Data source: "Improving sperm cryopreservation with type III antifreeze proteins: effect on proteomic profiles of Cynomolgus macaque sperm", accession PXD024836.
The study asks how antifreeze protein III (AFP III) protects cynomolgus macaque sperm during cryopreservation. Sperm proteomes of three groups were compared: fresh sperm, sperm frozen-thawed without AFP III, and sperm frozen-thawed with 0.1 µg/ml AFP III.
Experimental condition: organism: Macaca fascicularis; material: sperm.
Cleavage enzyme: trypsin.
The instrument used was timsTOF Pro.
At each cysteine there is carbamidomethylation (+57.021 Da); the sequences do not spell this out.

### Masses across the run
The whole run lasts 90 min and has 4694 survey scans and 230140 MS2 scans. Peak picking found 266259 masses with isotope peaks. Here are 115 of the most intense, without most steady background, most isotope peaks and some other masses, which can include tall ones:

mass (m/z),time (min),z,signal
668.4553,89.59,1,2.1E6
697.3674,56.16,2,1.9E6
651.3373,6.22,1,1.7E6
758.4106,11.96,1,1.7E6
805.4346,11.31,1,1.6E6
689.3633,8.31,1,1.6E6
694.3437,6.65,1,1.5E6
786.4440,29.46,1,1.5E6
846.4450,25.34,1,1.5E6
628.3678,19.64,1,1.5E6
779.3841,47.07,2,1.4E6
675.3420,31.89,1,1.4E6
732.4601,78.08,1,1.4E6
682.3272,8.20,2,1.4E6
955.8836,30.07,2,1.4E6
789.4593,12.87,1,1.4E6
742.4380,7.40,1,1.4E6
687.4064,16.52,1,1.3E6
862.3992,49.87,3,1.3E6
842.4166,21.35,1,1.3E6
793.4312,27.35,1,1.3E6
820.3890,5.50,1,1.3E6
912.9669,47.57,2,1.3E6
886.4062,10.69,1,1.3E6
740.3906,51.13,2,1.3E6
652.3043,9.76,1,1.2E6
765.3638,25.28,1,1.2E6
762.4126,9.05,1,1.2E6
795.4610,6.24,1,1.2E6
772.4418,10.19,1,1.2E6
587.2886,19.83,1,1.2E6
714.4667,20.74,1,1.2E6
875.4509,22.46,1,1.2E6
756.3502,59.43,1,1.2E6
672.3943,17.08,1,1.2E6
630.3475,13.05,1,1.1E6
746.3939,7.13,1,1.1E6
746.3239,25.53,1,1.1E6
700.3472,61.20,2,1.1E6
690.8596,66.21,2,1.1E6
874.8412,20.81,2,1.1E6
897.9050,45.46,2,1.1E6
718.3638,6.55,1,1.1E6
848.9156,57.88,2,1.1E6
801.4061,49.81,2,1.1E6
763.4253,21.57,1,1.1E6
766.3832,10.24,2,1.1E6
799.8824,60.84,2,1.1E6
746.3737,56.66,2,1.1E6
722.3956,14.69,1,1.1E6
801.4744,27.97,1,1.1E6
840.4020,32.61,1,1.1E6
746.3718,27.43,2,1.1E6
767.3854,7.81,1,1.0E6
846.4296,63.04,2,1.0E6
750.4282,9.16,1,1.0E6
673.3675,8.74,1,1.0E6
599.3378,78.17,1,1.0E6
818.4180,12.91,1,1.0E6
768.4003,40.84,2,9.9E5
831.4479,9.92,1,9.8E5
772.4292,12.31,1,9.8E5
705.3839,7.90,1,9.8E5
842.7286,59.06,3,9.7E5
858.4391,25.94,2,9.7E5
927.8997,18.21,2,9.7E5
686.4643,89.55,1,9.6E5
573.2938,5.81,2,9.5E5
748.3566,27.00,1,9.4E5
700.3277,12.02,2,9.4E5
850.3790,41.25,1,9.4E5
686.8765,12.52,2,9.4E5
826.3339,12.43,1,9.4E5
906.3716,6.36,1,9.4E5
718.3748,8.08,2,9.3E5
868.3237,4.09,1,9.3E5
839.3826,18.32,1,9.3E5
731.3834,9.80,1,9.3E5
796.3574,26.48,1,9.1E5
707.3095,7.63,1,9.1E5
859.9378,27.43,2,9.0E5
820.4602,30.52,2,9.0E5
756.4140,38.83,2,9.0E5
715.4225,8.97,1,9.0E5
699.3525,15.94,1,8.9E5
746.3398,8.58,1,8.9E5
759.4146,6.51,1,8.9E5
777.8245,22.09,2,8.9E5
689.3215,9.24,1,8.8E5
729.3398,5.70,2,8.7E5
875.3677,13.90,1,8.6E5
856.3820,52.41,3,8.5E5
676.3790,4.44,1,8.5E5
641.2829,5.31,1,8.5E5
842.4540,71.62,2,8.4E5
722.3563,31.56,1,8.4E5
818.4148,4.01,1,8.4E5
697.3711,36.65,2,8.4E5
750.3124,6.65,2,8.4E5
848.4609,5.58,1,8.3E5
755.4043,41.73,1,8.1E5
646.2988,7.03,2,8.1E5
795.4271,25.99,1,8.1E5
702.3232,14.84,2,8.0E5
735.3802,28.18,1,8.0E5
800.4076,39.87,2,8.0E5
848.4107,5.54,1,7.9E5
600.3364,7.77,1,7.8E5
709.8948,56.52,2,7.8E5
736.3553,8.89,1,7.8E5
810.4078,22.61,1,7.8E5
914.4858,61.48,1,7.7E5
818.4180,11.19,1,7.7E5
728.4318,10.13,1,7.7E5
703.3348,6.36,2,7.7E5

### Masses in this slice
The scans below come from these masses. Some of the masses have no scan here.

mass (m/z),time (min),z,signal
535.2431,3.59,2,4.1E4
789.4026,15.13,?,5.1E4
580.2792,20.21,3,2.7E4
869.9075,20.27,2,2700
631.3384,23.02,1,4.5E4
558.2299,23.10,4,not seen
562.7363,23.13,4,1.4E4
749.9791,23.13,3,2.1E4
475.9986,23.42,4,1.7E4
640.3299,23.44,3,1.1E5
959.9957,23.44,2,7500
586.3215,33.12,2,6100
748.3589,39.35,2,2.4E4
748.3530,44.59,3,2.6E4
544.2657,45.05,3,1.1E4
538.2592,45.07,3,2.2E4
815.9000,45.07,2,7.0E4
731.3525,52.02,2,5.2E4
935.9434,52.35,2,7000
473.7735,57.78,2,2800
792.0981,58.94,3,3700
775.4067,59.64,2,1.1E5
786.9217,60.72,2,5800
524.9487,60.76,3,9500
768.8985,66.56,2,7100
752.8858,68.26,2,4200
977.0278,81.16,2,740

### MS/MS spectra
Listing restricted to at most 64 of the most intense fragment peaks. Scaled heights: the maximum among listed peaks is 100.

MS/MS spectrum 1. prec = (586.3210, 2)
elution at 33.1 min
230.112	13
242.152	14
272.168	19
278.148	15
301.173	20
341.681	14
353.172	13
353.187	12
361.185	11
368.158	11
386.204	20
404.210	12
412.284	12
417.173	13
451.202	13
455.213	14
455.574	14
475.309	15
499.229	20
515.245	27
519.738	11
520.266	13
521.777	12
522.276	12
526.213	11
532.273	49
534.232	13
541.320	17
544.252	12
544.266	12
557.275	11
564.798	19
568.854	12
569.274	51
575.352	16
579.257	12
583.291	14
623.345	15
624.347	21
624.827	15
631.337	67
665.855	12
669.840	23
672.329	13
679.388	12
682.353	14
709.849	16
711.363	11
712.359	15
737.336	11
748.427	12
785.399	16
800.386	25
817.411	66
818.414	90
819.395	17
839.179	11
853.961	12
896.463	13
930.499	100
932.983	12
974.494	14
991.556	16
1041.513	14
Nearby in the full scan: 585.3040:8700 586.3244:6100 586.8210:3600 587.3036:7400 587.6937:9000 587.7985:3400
Fragment annotation: 242.152 b2, 386.204 y3-H2O, 404.210 y3, 515.245 y4-NH3, 532.273 y4, 541.320 b4, 623.345 b5-NH3, 631.337 y5, 800.386 y6-NH3, 817.411 y6, 930.499 y7, 1041.513 y8-NH3
Proposed peptides: {"LQLWVQEQK": "99%"}

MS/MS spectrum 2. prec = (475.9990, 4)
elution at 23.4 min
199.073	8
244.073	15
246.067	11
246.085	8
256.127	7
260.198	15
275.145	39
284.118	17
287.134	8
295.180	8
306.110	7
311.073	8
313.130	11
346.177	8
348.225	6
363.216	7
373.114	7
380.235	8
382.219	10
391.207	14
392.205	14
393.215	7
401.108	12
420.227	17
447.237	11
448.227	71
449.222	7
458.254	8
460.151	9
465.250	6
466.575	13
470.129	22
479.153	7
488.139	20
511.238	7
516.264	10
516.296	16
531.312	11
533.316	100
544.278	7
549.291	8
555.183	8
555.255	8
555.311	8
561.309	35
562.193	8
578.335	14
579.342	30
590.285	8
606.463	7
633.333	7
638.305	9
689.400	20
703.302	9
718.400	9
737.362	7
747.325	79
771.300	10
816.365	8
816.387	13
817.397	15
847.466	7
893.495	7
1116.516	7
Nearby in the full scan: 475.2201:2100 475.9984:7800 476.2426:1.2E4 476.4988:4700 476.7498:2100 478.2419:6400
Fragment annotation: 260.198 y2, 363.216 a3, 373.114 internal T(-18.01)CE, 391.207 b3, 448.227 b4, 458.254 y4-H2O, 533.316 a5, 544.278 b5-NH3, 561.309 b5, 689.400 b6, 816.387 y7
Proposed peptides: {"RYAGLKPGELPT(-18.01)CESLK": "30%", "RYAGLKPGELPTCES(-18.01)LK": "30%", "RYAGLKPGELPTCE(-18.01)SLK": "25%"}
The site of the modification is ambiguous.

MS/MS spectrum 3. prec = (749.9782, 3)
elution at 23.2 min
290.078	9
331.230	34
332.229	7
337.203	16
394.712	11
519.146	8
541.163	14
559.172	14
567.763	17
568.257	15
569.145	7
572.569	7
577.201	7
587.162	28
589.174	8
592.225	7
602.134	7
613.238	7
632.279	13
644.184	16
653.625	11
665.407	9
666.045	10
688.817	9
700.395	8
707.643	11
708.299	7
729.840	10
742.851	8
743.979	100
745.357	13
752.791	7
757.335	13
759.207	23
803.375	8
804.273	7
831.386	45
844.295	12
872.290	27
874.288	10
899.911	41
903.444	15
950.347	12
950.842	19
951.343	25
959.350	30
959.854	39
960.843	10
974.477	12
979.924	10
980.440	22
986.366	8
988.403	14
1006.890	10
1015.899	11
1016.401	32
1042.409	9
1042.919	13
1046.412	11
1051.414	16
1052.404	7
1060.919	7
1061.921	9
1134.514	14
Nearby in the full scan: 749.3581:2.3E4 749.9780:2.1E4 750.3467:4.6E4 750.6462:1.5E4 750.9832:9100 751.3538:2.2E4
Fragment annotation: 290.078 b2, 331.230 y3, 337.203 y6++, 394.712 y7++, 559.172 a4, 567.763 y10++, 569.145 b4-H2O, 587.162 b4, 632.279 y11++, 644.184 b5, 653.625 y17+++, 688.817 y12++, 743.979 precursor-H2O+++, 745.357 y13++, 759.207 b6, 831.386 y15++, 844.295 a7, 872.290 b7, 899.911 y16++, 903.444 y8, 950.347 b16-H2O++, 950.842 b16-NH3++, 951.343 b16-NH3++ 13C, 959.350 b16++, 959.854 b16++ 13C, 974.477 y9, 979.924 y17++, 1006.890 b17-H2O++, 1015.899 b17++, 1042.409 b18-H2O++, 1042.919 b18-H2O++ 13C, 1051.414 b18++, 1134.514 y10
Proposed peptides: {"ECCHGDLLECADDRADLAK": "99%"}

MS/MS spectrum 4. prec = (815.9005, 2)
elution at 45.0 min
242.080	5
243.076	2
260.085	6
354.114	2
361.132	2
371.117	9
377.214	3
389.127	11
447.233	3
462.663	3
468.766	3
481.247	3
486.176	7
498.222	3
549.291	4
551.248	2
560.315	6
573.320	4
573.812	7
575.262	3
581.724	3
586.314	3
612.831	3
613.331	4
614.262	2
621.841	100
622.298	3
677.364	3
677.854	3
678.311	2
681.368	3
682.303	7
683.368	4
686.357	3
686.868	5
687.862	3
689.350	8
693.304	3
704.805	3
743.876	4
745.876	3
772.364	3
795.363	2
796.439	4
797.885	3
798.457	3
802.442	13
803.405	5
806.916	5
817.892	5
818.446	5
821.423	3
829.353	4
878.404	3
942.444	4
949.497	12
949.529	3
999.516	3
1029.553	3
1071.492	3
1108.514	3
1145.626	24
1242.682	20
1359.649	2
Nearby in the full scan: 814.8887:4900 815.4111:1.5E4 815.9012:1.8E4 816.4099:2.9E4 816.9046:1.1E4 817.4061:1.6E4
Fragment annotation: 242.080 b3-H2O, 260.085 b3, 361.132 a4, 371.117 b4-H2O, 389.127 b4, 447.233 y3, 486.176 b5, 560.315 y4, 573.320 y9++, 612.831 y10-H2O++, 613.331 y10-NH3++, 621.841 y10++, 677.364 y11-H2O++, 677.854 y11-NH3++, 682.303 b7, 683.368 internal PPVFLE, 686.357 y11++, 689.350 y5, 743.876 y12++, 802.442 y6, 806.916 precursor-H2O++, 829.353 b8, 942.444 b9, 949.497 y7, 1071.492 b10, 1145.626 y9, 1242.682 y10
Proposed peptides: {"GSDEPPVFLEIHYK": "99%"}

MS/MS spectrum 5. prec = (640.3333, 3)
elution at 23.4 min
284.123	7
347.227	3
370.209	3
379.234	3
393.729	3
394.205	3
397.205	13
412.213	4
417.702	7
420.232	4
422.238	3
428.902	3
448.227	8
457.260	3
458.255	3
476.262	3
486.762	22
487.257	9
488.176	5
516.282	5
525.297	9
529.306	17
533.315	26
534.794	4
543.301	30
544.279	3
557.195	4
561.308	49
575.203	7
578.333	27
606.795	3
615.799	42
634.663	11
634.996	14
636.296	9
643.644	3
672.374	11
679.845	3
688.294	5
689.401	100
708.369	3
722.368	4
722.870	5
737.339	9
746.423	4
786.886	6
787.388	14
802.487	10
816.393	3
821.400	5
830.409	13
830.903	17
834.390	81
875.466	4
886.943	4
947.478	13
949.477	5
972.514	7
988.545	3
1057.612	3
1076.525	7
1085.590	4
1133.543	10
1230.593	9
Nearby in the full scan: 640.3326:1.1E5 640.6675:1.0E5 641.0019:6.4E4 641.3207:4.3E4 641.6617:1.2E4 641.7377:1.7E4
Fragment annotation: 284.123 internal PGE, 347.227 y3, 393.729 b7++, 397.205 internal PGEL, 412.213 internal KPGE, 417.702 y7++, 420.232 a4, 422.238 b8++, 448.227 b4, 458.255 y4-H2O, 476.262 y4, 486.762 b9++, 488.176 internal PTCE, 533.315 a5, 534.794 b10-NH3++, 543.301 b10++, 544.279 b5-NH3, 561.308 b5, 575.203 internal PTCES, 606.795 y11-H2O++, 615.799 y11++, 634.663 precursor-NH3+++, 634.996 precursor-NH3+++ 13C, 636.296 y5, 672.374 b6-NH3, 679.845 y12++, 689.401 b6, 722.368 b13++, 722.870 b13++ 13C, 737.339 y6, 786.886 b14++, 816.393 y7-H2O, 821.400 b15-H2O++, 830.409 b15++, 830.903 b15++ 13C, 834.390 y7, 886.943 b16++, 947.478 y8, 972.514 b9, 1076.525 y9, 1085.590 b10, 1133.543 y10, 1230.593 y11
Proposed peptides: {"RYAGLKPGELPTCESLK": "99%"}

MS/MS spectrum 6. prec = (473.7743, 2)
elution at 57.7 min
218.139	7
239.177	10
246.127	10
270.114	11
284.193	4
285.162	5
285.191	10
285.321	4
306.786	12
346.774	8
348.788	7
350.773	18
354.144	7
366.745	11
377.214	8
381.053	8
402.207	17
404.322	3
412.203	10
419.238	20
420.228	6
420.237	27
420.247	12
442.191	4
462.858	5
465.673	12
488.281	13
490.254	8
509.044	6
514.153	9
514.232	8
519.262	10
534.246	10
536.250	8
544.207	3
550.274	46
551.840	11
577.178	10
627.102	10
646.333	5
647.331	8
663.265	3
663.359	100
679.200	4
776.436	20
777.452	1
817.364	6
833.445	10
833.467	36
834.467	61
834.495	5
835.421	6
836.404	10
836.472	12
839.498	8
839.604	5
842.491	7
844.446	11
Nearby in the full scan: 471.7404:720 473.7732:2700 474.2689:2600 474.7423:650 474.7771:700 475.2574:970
Fragment annotation: 284.193 b3, 402.207 y3-NH3, 419.238 y3, 550.274 y4, 646.333 y5-NH3, 663.359 y5, 776.436 y6, 833.467 y7
Proposed peptides: {"LGLLMPFR": "99%"}

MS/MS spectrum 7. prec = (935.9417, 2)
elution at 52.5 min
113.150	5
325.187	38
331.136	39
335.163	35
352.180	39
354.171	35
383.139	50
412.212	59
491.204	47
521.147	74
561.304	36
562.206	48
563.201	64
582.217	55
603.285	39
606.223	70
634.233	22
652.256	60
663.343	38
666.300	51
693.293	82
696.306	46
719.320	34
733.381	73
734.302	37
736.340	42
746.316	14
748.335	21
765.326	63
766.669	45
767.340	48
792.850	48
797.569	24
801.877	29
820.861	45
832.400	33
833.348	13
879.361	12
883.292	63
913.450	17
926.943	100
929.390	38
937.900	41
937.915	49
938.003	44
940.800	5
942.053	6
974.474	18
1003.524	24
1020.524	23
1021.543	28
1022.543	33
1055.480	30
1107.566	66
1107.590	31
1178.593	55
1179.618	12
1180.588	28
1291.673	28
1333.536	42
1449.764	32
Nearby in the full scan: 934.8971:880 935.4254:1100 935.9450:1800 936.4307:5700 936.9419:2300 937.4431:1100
Fragment annotation: 561.304 y4, 562.206 b6-H2O, 693.293 b7, 733.381 y6, 746.316 b8-H2O, 833.348 b9-H2O, 926.943 precursor-H2O++, 1020.524 y9, 1107.566 y10, 1178.593 y11, 1291.673 y12, 1449.764 y14
Proposed peptides: {"FGCGSAIASSSLATEWVK": "90%"}

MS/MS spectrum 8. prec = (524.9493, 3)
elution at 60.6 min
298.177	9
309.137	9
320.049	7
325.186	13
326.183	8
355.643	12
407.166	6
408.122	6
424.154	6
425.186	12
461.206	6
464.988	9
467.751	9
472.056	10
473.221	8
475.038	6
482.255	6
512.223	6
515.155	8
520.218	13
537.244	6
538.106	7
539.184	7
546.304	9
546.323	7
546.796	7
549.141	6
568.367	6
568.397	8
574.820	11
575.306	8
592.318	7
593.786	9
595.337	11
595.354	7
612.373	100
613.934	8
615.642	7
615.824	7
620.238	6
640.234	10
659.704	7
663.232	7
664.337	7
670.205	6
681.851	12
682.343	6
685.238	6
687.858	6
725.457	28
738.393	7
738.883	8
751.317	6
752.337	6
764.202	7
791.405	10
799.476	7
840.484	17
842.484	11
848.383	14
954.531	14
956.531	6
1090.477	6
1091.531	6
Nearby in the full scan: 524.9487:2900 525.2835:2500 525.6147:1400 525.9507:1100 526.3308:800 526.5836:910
Fragment annotation: 298.177 y5-NH3++, 424.154 internal DGHN, 482.255 b5, 546.304 y9++, 593.786 b11++, 595.354 y5-NH3, 612.373 y5, 681.851 y12++, 725.457 y6, 738.393 y13++, 840.484 y7, 848.383 b8, 954.531 y8
Proposed peptides: {"PLVDGHNDLPQVLR": "99%"}

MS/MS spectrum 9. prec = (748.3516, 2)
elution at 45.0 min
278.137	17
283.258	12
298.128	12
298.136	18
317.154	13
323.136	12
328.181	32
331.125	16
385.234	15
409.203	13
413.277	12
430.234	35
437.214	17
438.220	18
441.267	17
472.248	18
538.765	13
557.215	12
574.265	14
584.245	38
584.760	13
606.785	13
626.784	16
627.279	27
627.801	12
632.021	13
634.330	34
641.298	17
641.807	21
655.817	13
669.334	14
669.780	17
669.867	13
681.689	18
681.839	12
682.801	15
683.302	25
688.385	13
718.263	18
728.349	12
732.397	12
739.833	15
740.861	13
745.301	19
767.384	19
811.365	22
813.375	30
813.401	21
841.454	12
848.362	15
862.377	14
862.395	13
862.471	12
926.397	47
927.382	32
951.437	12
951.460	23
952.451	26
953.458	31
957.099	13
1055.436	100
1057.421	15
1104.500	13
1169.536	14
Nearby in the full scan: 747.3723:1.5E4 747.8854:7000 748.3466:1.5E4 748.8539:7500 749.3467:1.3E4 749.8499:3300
Fragment annotation: 328.181 b3, 437.214 y3, 441.267 b4, 584.245 y4, 584.760 y9++, 641.298 y10++, 683.302 y5, 739.833 precursor-NH3++, 811.365 y6, 813.401 b7, 862.395 y7-CH4SO, 926.397 y7, 1055.436 y8
Proposed peptides: {"VDIIEN(+0.98)QVM(+15.99)DFR": "95%"}

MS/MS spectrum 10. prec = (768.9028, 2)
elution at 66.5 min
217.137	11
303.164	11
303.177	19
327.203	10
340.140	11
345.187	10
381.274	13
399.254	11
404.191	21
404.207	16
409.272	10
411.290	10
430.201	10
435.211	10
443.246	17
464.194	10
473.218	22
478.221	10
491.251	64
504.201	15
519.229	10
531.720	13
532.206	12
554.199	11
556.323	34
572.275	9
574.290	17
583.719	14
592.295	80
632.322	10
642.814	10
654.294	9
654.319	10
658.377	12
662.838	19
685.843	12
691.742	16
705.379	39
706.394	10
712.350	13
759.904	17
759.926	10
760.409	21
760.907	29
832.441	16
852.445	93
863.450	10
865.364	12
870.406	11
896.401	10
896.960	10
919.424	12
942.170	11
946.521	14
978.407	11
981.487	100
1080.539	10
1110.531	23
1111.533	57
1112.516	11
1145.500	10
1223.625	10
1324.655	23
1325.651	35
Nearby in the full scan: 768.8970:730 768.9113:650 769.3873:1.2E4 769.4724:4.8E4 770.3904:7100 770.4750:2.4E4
Fragment annotation: 303.177 y2, 409.272 b4-H2O, 443.246 internal VTLE, 473.218 internal TLEE, 491.251 y4, 556.323 b5, 574.290 y5-H2O, 592.295 y5, 654.319 y11-NH3++, 662.838 y11++, 705.379 y6, 759.904 precursor-H2O++, 760.409 precursor-NH3++, 760.907 precursor-NH3++ 13C, 832.441 b7, 852.445 y7, 981.487 y8, 1110.531 y9, 1223.625 y10, 1324.655 y11, 1325.651 y11 13C
Proposed peptides: {"LVTLEEFLTSTQR": "90%"}

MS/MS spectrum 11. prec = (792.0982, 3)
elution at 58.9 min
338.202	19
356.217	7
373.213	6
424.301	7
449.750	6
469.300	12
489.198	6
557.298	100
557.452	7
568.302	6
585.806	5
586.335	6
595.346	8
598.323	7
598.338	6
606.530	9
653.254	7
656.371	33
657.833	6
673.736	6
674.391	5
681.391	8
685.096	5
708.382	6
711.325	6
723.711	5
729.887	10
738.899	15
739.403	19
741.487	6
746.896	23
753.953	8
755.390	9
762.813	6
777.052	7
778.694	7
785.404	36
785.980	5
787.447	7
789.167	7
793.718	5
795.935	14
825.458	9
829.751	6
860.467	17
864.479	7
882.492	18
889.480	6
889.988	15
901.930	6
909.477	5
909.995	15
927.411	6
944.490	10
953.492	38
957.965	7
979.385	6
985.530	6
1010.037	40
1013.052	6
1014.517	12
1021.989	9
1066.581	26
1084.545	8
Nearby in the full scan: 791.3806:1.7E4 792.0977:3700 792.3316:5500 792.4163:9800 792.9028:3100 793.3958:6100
Fragment annotation: 338.202 b3-H2O, 356.217 b3, 373.213 y3, 449.750 y8++, 469.300 b4, 557.298 y5, 586.335 b10-H2O++, 595.346 b10++, 598.338 b5, 656.371 y6, 681.391 b12++, 708.382 b6-H2O, 729.887 b13-H2O++, 738.899 b13++, 739.403 b13++ 13C, 746.896 y14++, 785.404 y7, 864.479 b7-H2O, 882.492 b7, 909.477 b16++, 944.490 y17-H2O++, 953.492 y17++, 1010.037 y18++, 1066.581 y19++, 1084.545 y10
Proposed peptides: {"ELLLEQRPPITADLEVPSPTR": "99%"}

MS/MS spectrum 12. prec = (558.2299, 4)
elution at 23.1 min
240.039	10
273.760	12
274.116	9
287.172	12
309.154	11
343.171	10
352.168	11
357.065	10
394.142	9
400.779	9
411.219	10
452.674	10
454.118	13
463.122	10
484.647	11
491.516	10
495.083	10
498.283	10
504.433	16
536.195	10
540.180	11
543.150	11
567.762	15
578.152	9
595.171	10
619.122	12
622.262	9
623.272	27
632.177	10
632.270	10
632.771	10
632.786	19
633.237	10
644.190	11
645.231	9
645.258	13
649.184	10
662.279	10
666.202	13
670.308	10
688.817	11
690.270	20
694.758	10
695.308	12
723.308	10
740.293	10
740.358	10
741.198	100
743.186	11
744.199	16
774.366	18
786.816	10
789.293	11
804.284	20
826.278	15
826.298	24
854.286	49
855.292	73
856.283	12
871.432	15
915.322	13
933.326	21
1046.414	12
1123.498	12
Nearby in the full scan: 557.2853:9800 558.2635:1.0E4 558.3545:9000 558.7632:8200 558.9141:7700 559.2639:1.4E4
Fragment annotation: no ion series assigned
Proposed peptides: no confident match

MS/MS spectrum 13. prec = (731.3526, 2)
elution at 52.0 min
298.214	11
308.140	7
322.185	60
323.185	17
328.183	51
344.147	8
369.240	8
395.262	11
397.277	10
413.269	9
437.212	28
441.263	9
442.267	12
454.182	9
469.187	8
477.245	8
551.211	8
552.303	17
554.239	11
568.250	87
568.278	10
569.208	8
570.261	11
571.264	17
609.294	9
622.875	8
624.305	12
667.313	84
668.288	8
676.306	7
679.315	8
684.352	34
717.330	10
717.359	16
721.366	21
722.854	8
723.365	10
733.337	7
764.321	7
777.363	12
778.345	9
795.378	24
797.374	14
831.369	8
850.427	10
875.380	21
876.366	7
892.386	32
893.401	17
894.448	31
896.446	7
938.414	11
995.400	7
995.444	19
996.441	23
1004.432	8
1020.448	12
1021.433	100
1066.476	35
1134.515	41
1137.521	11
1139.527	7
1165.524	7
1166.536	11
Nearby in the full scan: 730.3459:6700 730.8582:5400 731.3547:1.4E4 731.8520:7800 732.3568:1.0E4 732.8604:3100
Fragment annotation: 322.185 y2, 328.183 b3, 413.269 a4, 437.212 y3, 441.263 b4, 552.303 b5-H2O, 568.250 y4, 624.305 y10++, 667.313 y5, 777.363 b7-H2O, 778.345 y6-NH3, 795.378 b7, 875.380 y7-NH3, 892.386 y7, 894.448 b8, 1021.433 y8, 1134.515 y9
Proposed peptides: {"VDIIEN(-17.03)QVMDFR": "40%", "VDIIENQ(-17.03)VMDFR": "35%"}
The site of the modification is ambiguous.

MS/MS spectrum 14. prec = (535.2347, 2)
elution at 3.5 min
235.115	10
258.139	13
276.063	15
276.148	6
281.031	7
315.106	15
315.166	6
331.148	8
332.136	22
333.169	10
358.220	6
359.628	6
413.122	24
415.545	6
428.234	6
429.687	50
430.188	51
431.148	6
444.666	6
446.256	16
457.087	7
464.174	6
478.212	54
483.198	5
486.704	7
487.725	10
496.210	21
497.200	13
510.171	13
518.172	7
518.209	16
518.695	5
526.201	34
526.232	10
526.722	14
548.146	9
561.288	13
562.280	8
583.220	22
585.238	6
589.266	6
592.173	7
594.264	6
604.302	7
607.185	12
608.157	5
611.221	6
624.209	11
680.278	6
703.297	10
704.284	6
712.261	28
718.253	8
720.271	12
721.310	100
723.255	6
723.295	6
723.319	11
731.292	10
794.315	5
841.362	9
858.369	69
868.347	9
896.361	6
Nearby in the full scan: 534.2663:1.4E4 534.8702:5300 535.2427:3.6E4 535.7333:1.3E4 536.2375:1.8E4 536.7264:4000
Fragment annotation: 235.115 internal PH, 258.139 y2-H2O, 276.063 internal CD, 315.166 y3-H2O, 331.148 b3-H2O, 332.136 b3-NH3, 413.122 internal HCD, 429.687 y7++, 430.188 y7++ 13C, 446.256 y4, 478.212 y8++, 510.171 internal PHCD, 526.201 internal HCDL, 526.232 precursor-H2O++, 526.722 precursor-NH3++, 607.185 b5-NH3, 624.209 b5, 680.278 internal PHCDLG, 703.297 y6-H2O, 704.284 y6-NH3, 720.271 b6-NH3, 721.310 y6, 794.315 b7, 858.369 y7
Proposed peptides: {"NPHCDLGEK": "99%"}

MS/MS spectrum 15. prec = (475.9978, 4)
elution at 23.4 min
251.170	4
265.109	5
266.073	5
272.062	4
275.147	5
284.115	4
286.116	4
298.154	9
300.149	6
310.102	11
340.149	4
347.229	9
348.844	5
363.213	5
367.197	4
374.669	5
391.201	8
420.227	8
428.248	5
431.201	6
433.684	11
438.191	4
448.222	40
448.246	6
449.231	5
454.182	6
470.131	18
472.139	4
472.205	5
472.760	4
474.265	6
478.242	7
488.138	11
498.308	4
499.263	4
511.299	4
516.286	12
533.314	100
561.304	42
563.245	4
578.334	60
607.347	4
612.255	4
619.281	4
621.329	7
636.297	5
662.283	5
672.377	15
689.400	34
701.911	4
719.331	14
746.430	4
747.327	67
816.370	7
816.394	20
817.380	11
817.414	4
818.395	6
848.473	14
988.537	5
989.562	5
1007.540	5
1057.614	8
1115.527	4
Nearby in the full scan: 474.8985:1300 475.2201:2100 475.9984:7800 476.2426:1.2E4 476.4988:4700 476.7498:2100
Compared with scan 5, the neutral mass is about 18.02 Da lighter. The peaks in common include scan 5's b4, b5, b6, y3 and y5. Shifted by that mass: that scan's y6 to 719.331, y10 to 1115.527.
Fragment annotation: 347.229 y3, 363.213 a3, 391.201 b3, 431.201 b4-NH3, 448.222 b4, 478.242 b9-NH3++, 533.314 a5, 561.304 b5, 619.281 y5-NH3, 636.297 y5, 672.377 b6-NH3, 689.400 b6, 719.331 y6, 816.394 y7, 1115.527 y10
Proposed peptides: {"RYAGLKPGELPT(-18.01)CESLK": "85%"}

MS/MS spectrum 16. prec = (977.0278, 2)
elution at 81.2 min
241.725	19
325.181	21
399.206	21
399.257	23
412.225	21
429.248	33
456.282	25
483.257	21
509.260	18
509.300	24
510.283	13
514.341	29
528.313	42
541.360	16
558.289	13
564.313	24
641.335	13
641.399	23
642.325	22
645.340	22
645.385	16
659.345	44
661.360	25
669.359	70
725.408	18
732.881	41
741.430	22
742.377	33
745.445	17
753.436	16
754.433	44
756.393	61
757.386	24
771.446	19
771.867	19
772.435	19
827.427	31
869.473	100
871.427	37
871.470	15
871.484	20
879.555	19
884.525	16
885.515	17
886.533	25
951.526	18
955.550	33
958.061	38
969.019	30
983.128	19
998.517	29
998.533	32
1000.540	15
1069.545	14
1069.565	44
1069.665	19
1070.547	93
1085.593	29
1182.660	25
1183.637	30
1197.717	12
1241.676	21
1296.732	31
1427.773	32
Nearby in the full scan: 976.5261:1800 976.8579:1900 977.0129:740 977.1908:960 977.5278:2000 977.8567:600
Fragment annotation: 325.181 b3-H2O, 412.225 y3, 429.248 internal LAML, 456.282 b4, 509.300 b5-H2O, 510.283 b5-NH3, 641.335 b6-NH3, 669.359 y6, 753.436 b7-H2O, 756.393 y7, 771.446 b7, 869.473 y8, 884.525 b8, 955.550 b9, 998.533 y9, 1069.565 y10, 1182.660 y11
Proposed peptides: {"LTQLAMLLAEISSVAHQK": "90%"}

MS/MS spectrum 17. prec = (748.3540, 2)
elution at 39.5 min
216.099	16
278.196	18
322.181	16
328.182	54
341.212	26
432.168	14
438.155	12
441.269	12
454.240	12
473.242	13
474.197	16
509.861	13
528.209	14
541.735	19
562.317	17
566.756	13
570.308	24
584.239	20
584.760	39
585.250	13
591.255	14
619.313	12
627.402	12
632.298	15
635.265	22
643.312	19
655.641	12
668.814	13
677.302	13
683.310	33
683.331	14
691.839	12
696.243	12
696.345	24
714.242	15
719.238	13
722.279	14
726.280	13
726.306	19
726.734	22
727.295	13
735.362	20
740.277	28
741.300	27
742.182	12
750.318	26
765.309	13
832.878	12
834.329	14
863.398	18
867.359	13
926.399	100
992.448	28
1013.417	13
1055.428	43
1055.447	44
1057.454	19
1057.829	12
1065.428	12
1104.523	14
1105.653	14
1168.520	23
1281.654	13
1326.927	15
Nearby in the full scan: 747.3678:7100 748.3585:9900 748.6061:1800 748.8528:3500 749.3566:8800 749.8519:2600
Fragment annotation: 322.181 y2, 328.182 b3, 441.269 b4, 570.308 b5, 584.239 y4, 584.760 y9++, 619.313 y5-CH4SO, 632.298 y10-H2O++, 683.310 y5, 926.399 y7, 1055.447 y8, 1104.523 y9-CH4SO, 1168.520 y9
Proposed peptides: {"VDIIEN(+0.98)QVM(+15.99)DFR": "35%", "VDIIENQ(+0.98)VM(+15.99)DFR": "20%"}
The site of the modification is ambiguous.

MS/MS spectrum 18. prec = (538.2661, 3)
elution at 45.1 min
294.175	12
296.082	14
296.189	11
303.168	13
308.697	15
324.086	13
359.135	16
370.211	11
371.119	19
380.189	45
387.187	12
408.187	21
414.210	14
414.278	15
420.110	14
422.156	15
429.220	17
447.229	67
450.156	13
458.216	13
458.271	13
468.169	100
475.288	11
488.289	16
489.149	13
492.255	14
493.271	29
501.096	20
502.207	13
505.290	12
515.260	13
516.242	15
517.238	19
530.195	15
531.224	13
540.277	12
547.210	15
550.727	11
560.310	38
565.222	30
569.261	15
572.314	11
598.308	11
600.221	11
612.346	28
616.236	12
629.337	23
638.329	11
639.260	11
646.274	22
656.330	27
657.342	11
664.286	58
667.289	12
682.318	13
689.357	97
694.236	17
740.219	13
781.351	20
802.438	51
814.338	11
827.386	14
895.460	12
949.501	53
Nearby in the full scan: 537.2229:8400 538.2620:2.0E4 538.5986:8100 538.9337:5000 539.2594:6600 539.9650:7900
Fragment annotation: 371.119 b4, 380.189 internal EIH, 414.210 internal IHY, 429.220 y3-H2O, 447.229 y3, 450.156 b5-H2O, 468.169 b5, 493.271 internal LEIH, 547.210 b6-H2O, 560.310 y4, 565.222 b6, 646.274 b7-H2O, 664.286 b7, 689.357 y5, 802.438 y6, 949.501 y7
Proposed peptides: {"GS(-18.01)DEPPVFLEIHYK": "30%", "GSD(-18.01)EPPVFLEIHYK": "30%", "GSDE(-18.01)PPVFLEIHYK": "25%"}
The site of the modification is ambiguous.

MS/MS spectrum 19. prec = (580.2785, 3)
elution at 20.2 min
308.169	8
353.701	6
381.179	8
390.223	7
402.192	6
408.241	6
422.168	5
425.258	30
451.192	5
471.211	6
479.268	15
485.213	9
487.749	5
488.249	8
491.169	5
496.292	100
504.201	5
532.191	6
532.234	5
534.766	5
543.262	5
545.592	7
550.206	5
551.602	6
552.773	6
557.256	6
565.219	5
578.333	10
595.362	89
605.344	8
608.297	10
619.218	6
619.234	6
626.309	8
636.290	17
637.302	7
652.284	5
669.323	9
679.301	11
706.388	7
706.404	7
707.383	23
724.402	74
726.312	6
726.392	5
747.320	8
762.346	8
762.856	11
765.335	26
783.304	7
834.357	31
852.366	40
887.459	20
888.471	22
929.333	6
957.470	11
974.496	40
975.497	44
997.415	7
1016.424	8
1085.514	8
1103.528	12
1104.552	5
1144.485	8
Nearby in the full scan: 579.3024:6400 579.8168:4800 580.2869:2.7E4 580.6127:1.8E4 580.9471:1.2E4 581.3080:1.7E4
Fragment annotation: 308.169 internal VAH, 353.701 y6-H2O++, 402.192 b4, 425.258 y3, 471.211 b5-H2O, 479.268 y4-NH3, 487.749 y8++, 496.292 y4, 543.262 y9-H2O++, 578.333 y5-NH3, 595.362 y5, 608.297 a6, 636.290 b6, 669.323 y11++, 706.404 y6-H2O, 707.383 y6-NH3, 724.402 y6, 726.312 b13++, 747.320 b7-H2O, 762.346 y13++, 765.335 b7, 834.357 b8-H2O, 852.366 b8, 887.459 y7, 957.470 y8-NH3, 974.496 y8, 975.497 y8 13C, 997.415 b9-H2O, 1085.514 y9-H2O, 1103.528 y9, 1144.485 b10
Proposed peptides: {"SKGESFESYEVAHLR": "99%"}

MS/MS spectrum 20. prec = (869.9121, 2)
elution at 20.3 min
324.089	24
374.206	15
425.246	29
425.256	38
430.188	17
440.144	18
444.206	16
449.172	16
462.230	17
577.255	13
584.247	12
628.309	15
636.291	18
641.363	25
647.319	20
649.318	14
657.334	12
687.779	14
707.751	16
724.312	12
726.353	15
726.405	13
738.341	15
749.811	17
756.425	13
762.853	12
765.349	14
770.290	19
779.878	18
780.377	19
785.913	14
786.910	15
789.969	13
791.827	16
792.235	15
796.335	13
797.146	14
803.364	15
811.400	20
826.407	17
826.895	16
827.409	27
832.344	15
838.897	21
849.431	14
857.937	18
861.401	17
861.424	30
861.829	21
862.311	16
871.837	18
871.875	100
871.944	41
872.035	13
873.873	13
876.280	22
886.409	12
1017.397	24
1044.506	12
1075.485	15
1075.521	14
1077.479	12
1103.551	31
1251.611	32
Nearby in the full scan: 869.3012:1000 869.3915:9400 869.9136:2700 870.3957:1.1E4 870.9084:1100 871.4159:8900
The same neutral mass as scan 19, in a different charge state and at about the same time. Shared peaks include scan 19's b6, b7, y3 and y9.
Fragment annotation: 425.256 y3, 636.291 b6, 765.349 b7, 826.407 y14++, 861.401 precursor-NH3++, 1103.551 y9
Proposed peptides: {"SKGESFESYEVAHLR": "90%"}

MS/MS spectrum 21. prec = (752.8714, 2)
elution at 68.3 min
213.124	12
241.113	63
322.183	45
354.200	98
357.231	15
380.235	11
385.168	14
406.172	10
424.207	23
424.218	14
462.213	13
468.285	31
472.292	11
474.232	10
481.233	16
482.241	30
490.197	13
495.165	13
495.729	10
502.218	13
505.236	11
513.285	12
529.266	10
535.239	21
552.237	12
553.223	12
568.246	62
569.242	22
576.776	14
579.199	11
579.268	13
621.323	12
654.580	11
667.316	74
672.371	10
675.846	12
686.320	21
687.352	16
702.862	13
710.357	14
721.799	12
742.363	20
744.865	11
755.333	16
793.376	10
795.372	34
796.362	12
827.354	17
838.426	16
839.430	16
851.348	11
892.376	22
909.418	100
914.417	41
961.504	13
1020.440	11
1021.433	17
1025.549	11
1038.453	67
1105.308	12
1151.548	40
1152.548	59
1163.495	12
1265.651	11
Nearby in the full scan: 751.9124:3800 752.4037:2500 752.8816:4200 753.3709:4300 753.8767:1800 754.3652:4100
Fragment annotation: 213.124 a2, 241.113 b2, 322.183 y2, 354.200 b3, 568.246 y4, 667.316 y5, 710.357 b6, 795.372 y6, 838.426 b7, 839.430 b7 13C, 892.376 y7-NH3, 909.418 y7, 1020.440 y8-H2O, 1021.433 y8-NH3, 1038.453 y8, 1151.548 y9
Proposed peptides: {"(+26.02)-VDIIENQVMDFR": "85%"}

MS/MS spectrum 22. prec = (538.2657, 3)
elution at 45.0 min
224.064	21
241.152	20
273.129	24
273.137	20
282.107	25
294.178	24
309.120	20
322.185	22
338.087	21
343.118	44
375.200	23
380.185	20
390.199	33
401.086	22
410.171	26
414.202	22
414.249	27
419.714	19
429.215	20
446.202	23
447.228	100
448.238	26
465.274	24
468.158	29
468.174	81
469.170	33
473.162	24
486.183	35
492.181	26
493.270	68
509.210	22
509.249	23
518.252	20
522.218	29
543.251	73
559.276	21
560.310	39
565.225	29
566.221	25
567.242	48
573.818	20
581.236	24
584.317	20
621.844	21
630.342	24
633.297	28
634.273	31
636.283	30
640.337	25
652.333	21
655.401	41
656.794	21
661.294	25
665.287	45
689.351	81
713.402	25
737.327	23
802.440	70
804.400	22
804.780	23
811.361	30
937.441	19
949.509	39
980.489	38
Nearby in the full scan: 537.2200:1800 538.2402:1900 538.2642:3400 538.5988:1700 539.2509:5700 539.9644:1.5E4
Fragment annotation: 224.064 b3-H2O, 294.178 internal PPV, 390.199 internal FLE, 447.228 y3, 468.174 b5, 543.251 internal EIHY, 560.310 y4, 565.225 b6, 621.844 y10++, 689.351 y5, 802.440 y6, 811.361 b8, 949.509 y7
Proposed peptides: {"GS(-18.01)DEPPVFLEIHYK": "40%", "GSD(-18.01)EPPVFLEIHYK": "40%", "GSDE(-18.01)PPVFLEIHYK": "10%"}
The site of the modification is ambiguous.

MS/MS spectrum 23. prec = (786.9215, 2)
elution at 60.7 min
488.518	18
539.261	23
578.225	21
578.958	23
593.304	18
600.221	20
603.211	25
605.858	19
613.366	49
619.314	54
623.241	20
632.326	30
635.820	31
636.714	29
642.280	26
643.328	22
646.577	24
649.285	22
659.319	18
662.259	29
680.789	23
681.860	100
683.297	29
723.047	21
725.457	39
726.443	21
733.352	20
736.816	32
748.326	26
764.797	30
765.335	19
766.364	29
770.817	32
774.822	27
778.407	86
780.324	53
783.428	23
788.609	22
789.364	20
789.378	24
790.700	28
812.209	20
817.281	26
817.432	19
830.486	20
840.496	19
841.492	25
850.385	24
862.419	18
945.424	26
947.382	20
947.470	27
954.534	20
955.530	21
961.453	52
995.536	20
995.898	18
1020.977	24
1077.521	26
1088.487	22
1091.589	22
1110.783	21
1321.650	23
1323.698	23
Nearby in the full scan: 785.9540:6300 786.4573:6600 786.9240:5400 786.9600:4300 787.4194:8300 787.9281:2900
The same neutral mass as scan 8, at another charge and at about the same time. The peaks in common include scan 8's y6, y7, y8 and y12++.
Fragment annotation: 619.314 b6, 632.326 y11++, 643.328 b12++, 681.860 y12++, 725.457 y6, 733.352 b7, 778.407 precursor-NH3++, 840.496 y7, 954.534 y8, 955.530 y8 13C, 1091.589 y9
Proposed peptides: {"PLVDGHNDLPQVLR": "99%"}

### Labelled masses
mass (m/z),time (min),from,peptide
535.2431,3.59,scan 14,NPHCDLGEK
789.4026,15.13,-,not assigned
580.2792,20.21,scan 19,SKGESFESYEVAHLR
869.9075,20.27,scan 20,SKGESFESYEVAHLR
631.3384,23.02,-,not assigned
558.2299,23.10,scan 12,not assigned
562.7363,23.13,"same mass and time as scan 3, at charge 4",ECCHGDLLECADDRADLAK
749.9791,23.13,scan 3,ECCHGDLLECADDRADLAK
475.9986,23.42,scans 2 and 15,RYAGLKPGELPT(-18.01)CESLK
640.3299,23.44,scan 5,RYAGLKPGELPTCESLK
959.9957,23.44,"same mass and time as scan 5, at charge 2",RYAGLKPGELPTCESLK
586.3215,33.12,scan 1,LQLWVQEQK
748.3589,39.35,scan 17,VDIIEN(+0.98)QVM(+15.99)DFR (only a guess)
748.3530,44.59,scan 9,VDIIEN(+0.98)QVM(+15.99)DFR
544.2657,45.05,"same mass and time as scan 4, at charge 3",GSDEPPVFLEIHYK
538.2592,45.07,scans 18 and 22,GS(-18.01)DEPPVFLEIHYK (site uncertain)
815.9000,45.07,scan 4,GSDEPPVFLEIHYK
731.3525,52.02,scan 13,VDIIEN(-17.03)QVMDFR (only a guess)
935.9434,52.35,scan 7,FGCGSAIASSSLATEWVK
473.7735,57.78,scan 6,LGLLMPFR
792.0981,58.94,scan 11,ELLLEQRPPITADLEVPSPTR
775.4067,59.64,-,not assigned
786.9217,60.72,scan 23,PLVDGHNDLPQVLR
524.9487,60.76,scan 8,PLVDGHNDLPQVLR
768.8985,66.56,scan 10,LVTLEEFLTSTQR
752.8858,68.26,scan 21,(+26.02)-VDIIENQVMDFR
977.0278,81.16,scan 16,LTQLAMLLAEISSVAHQK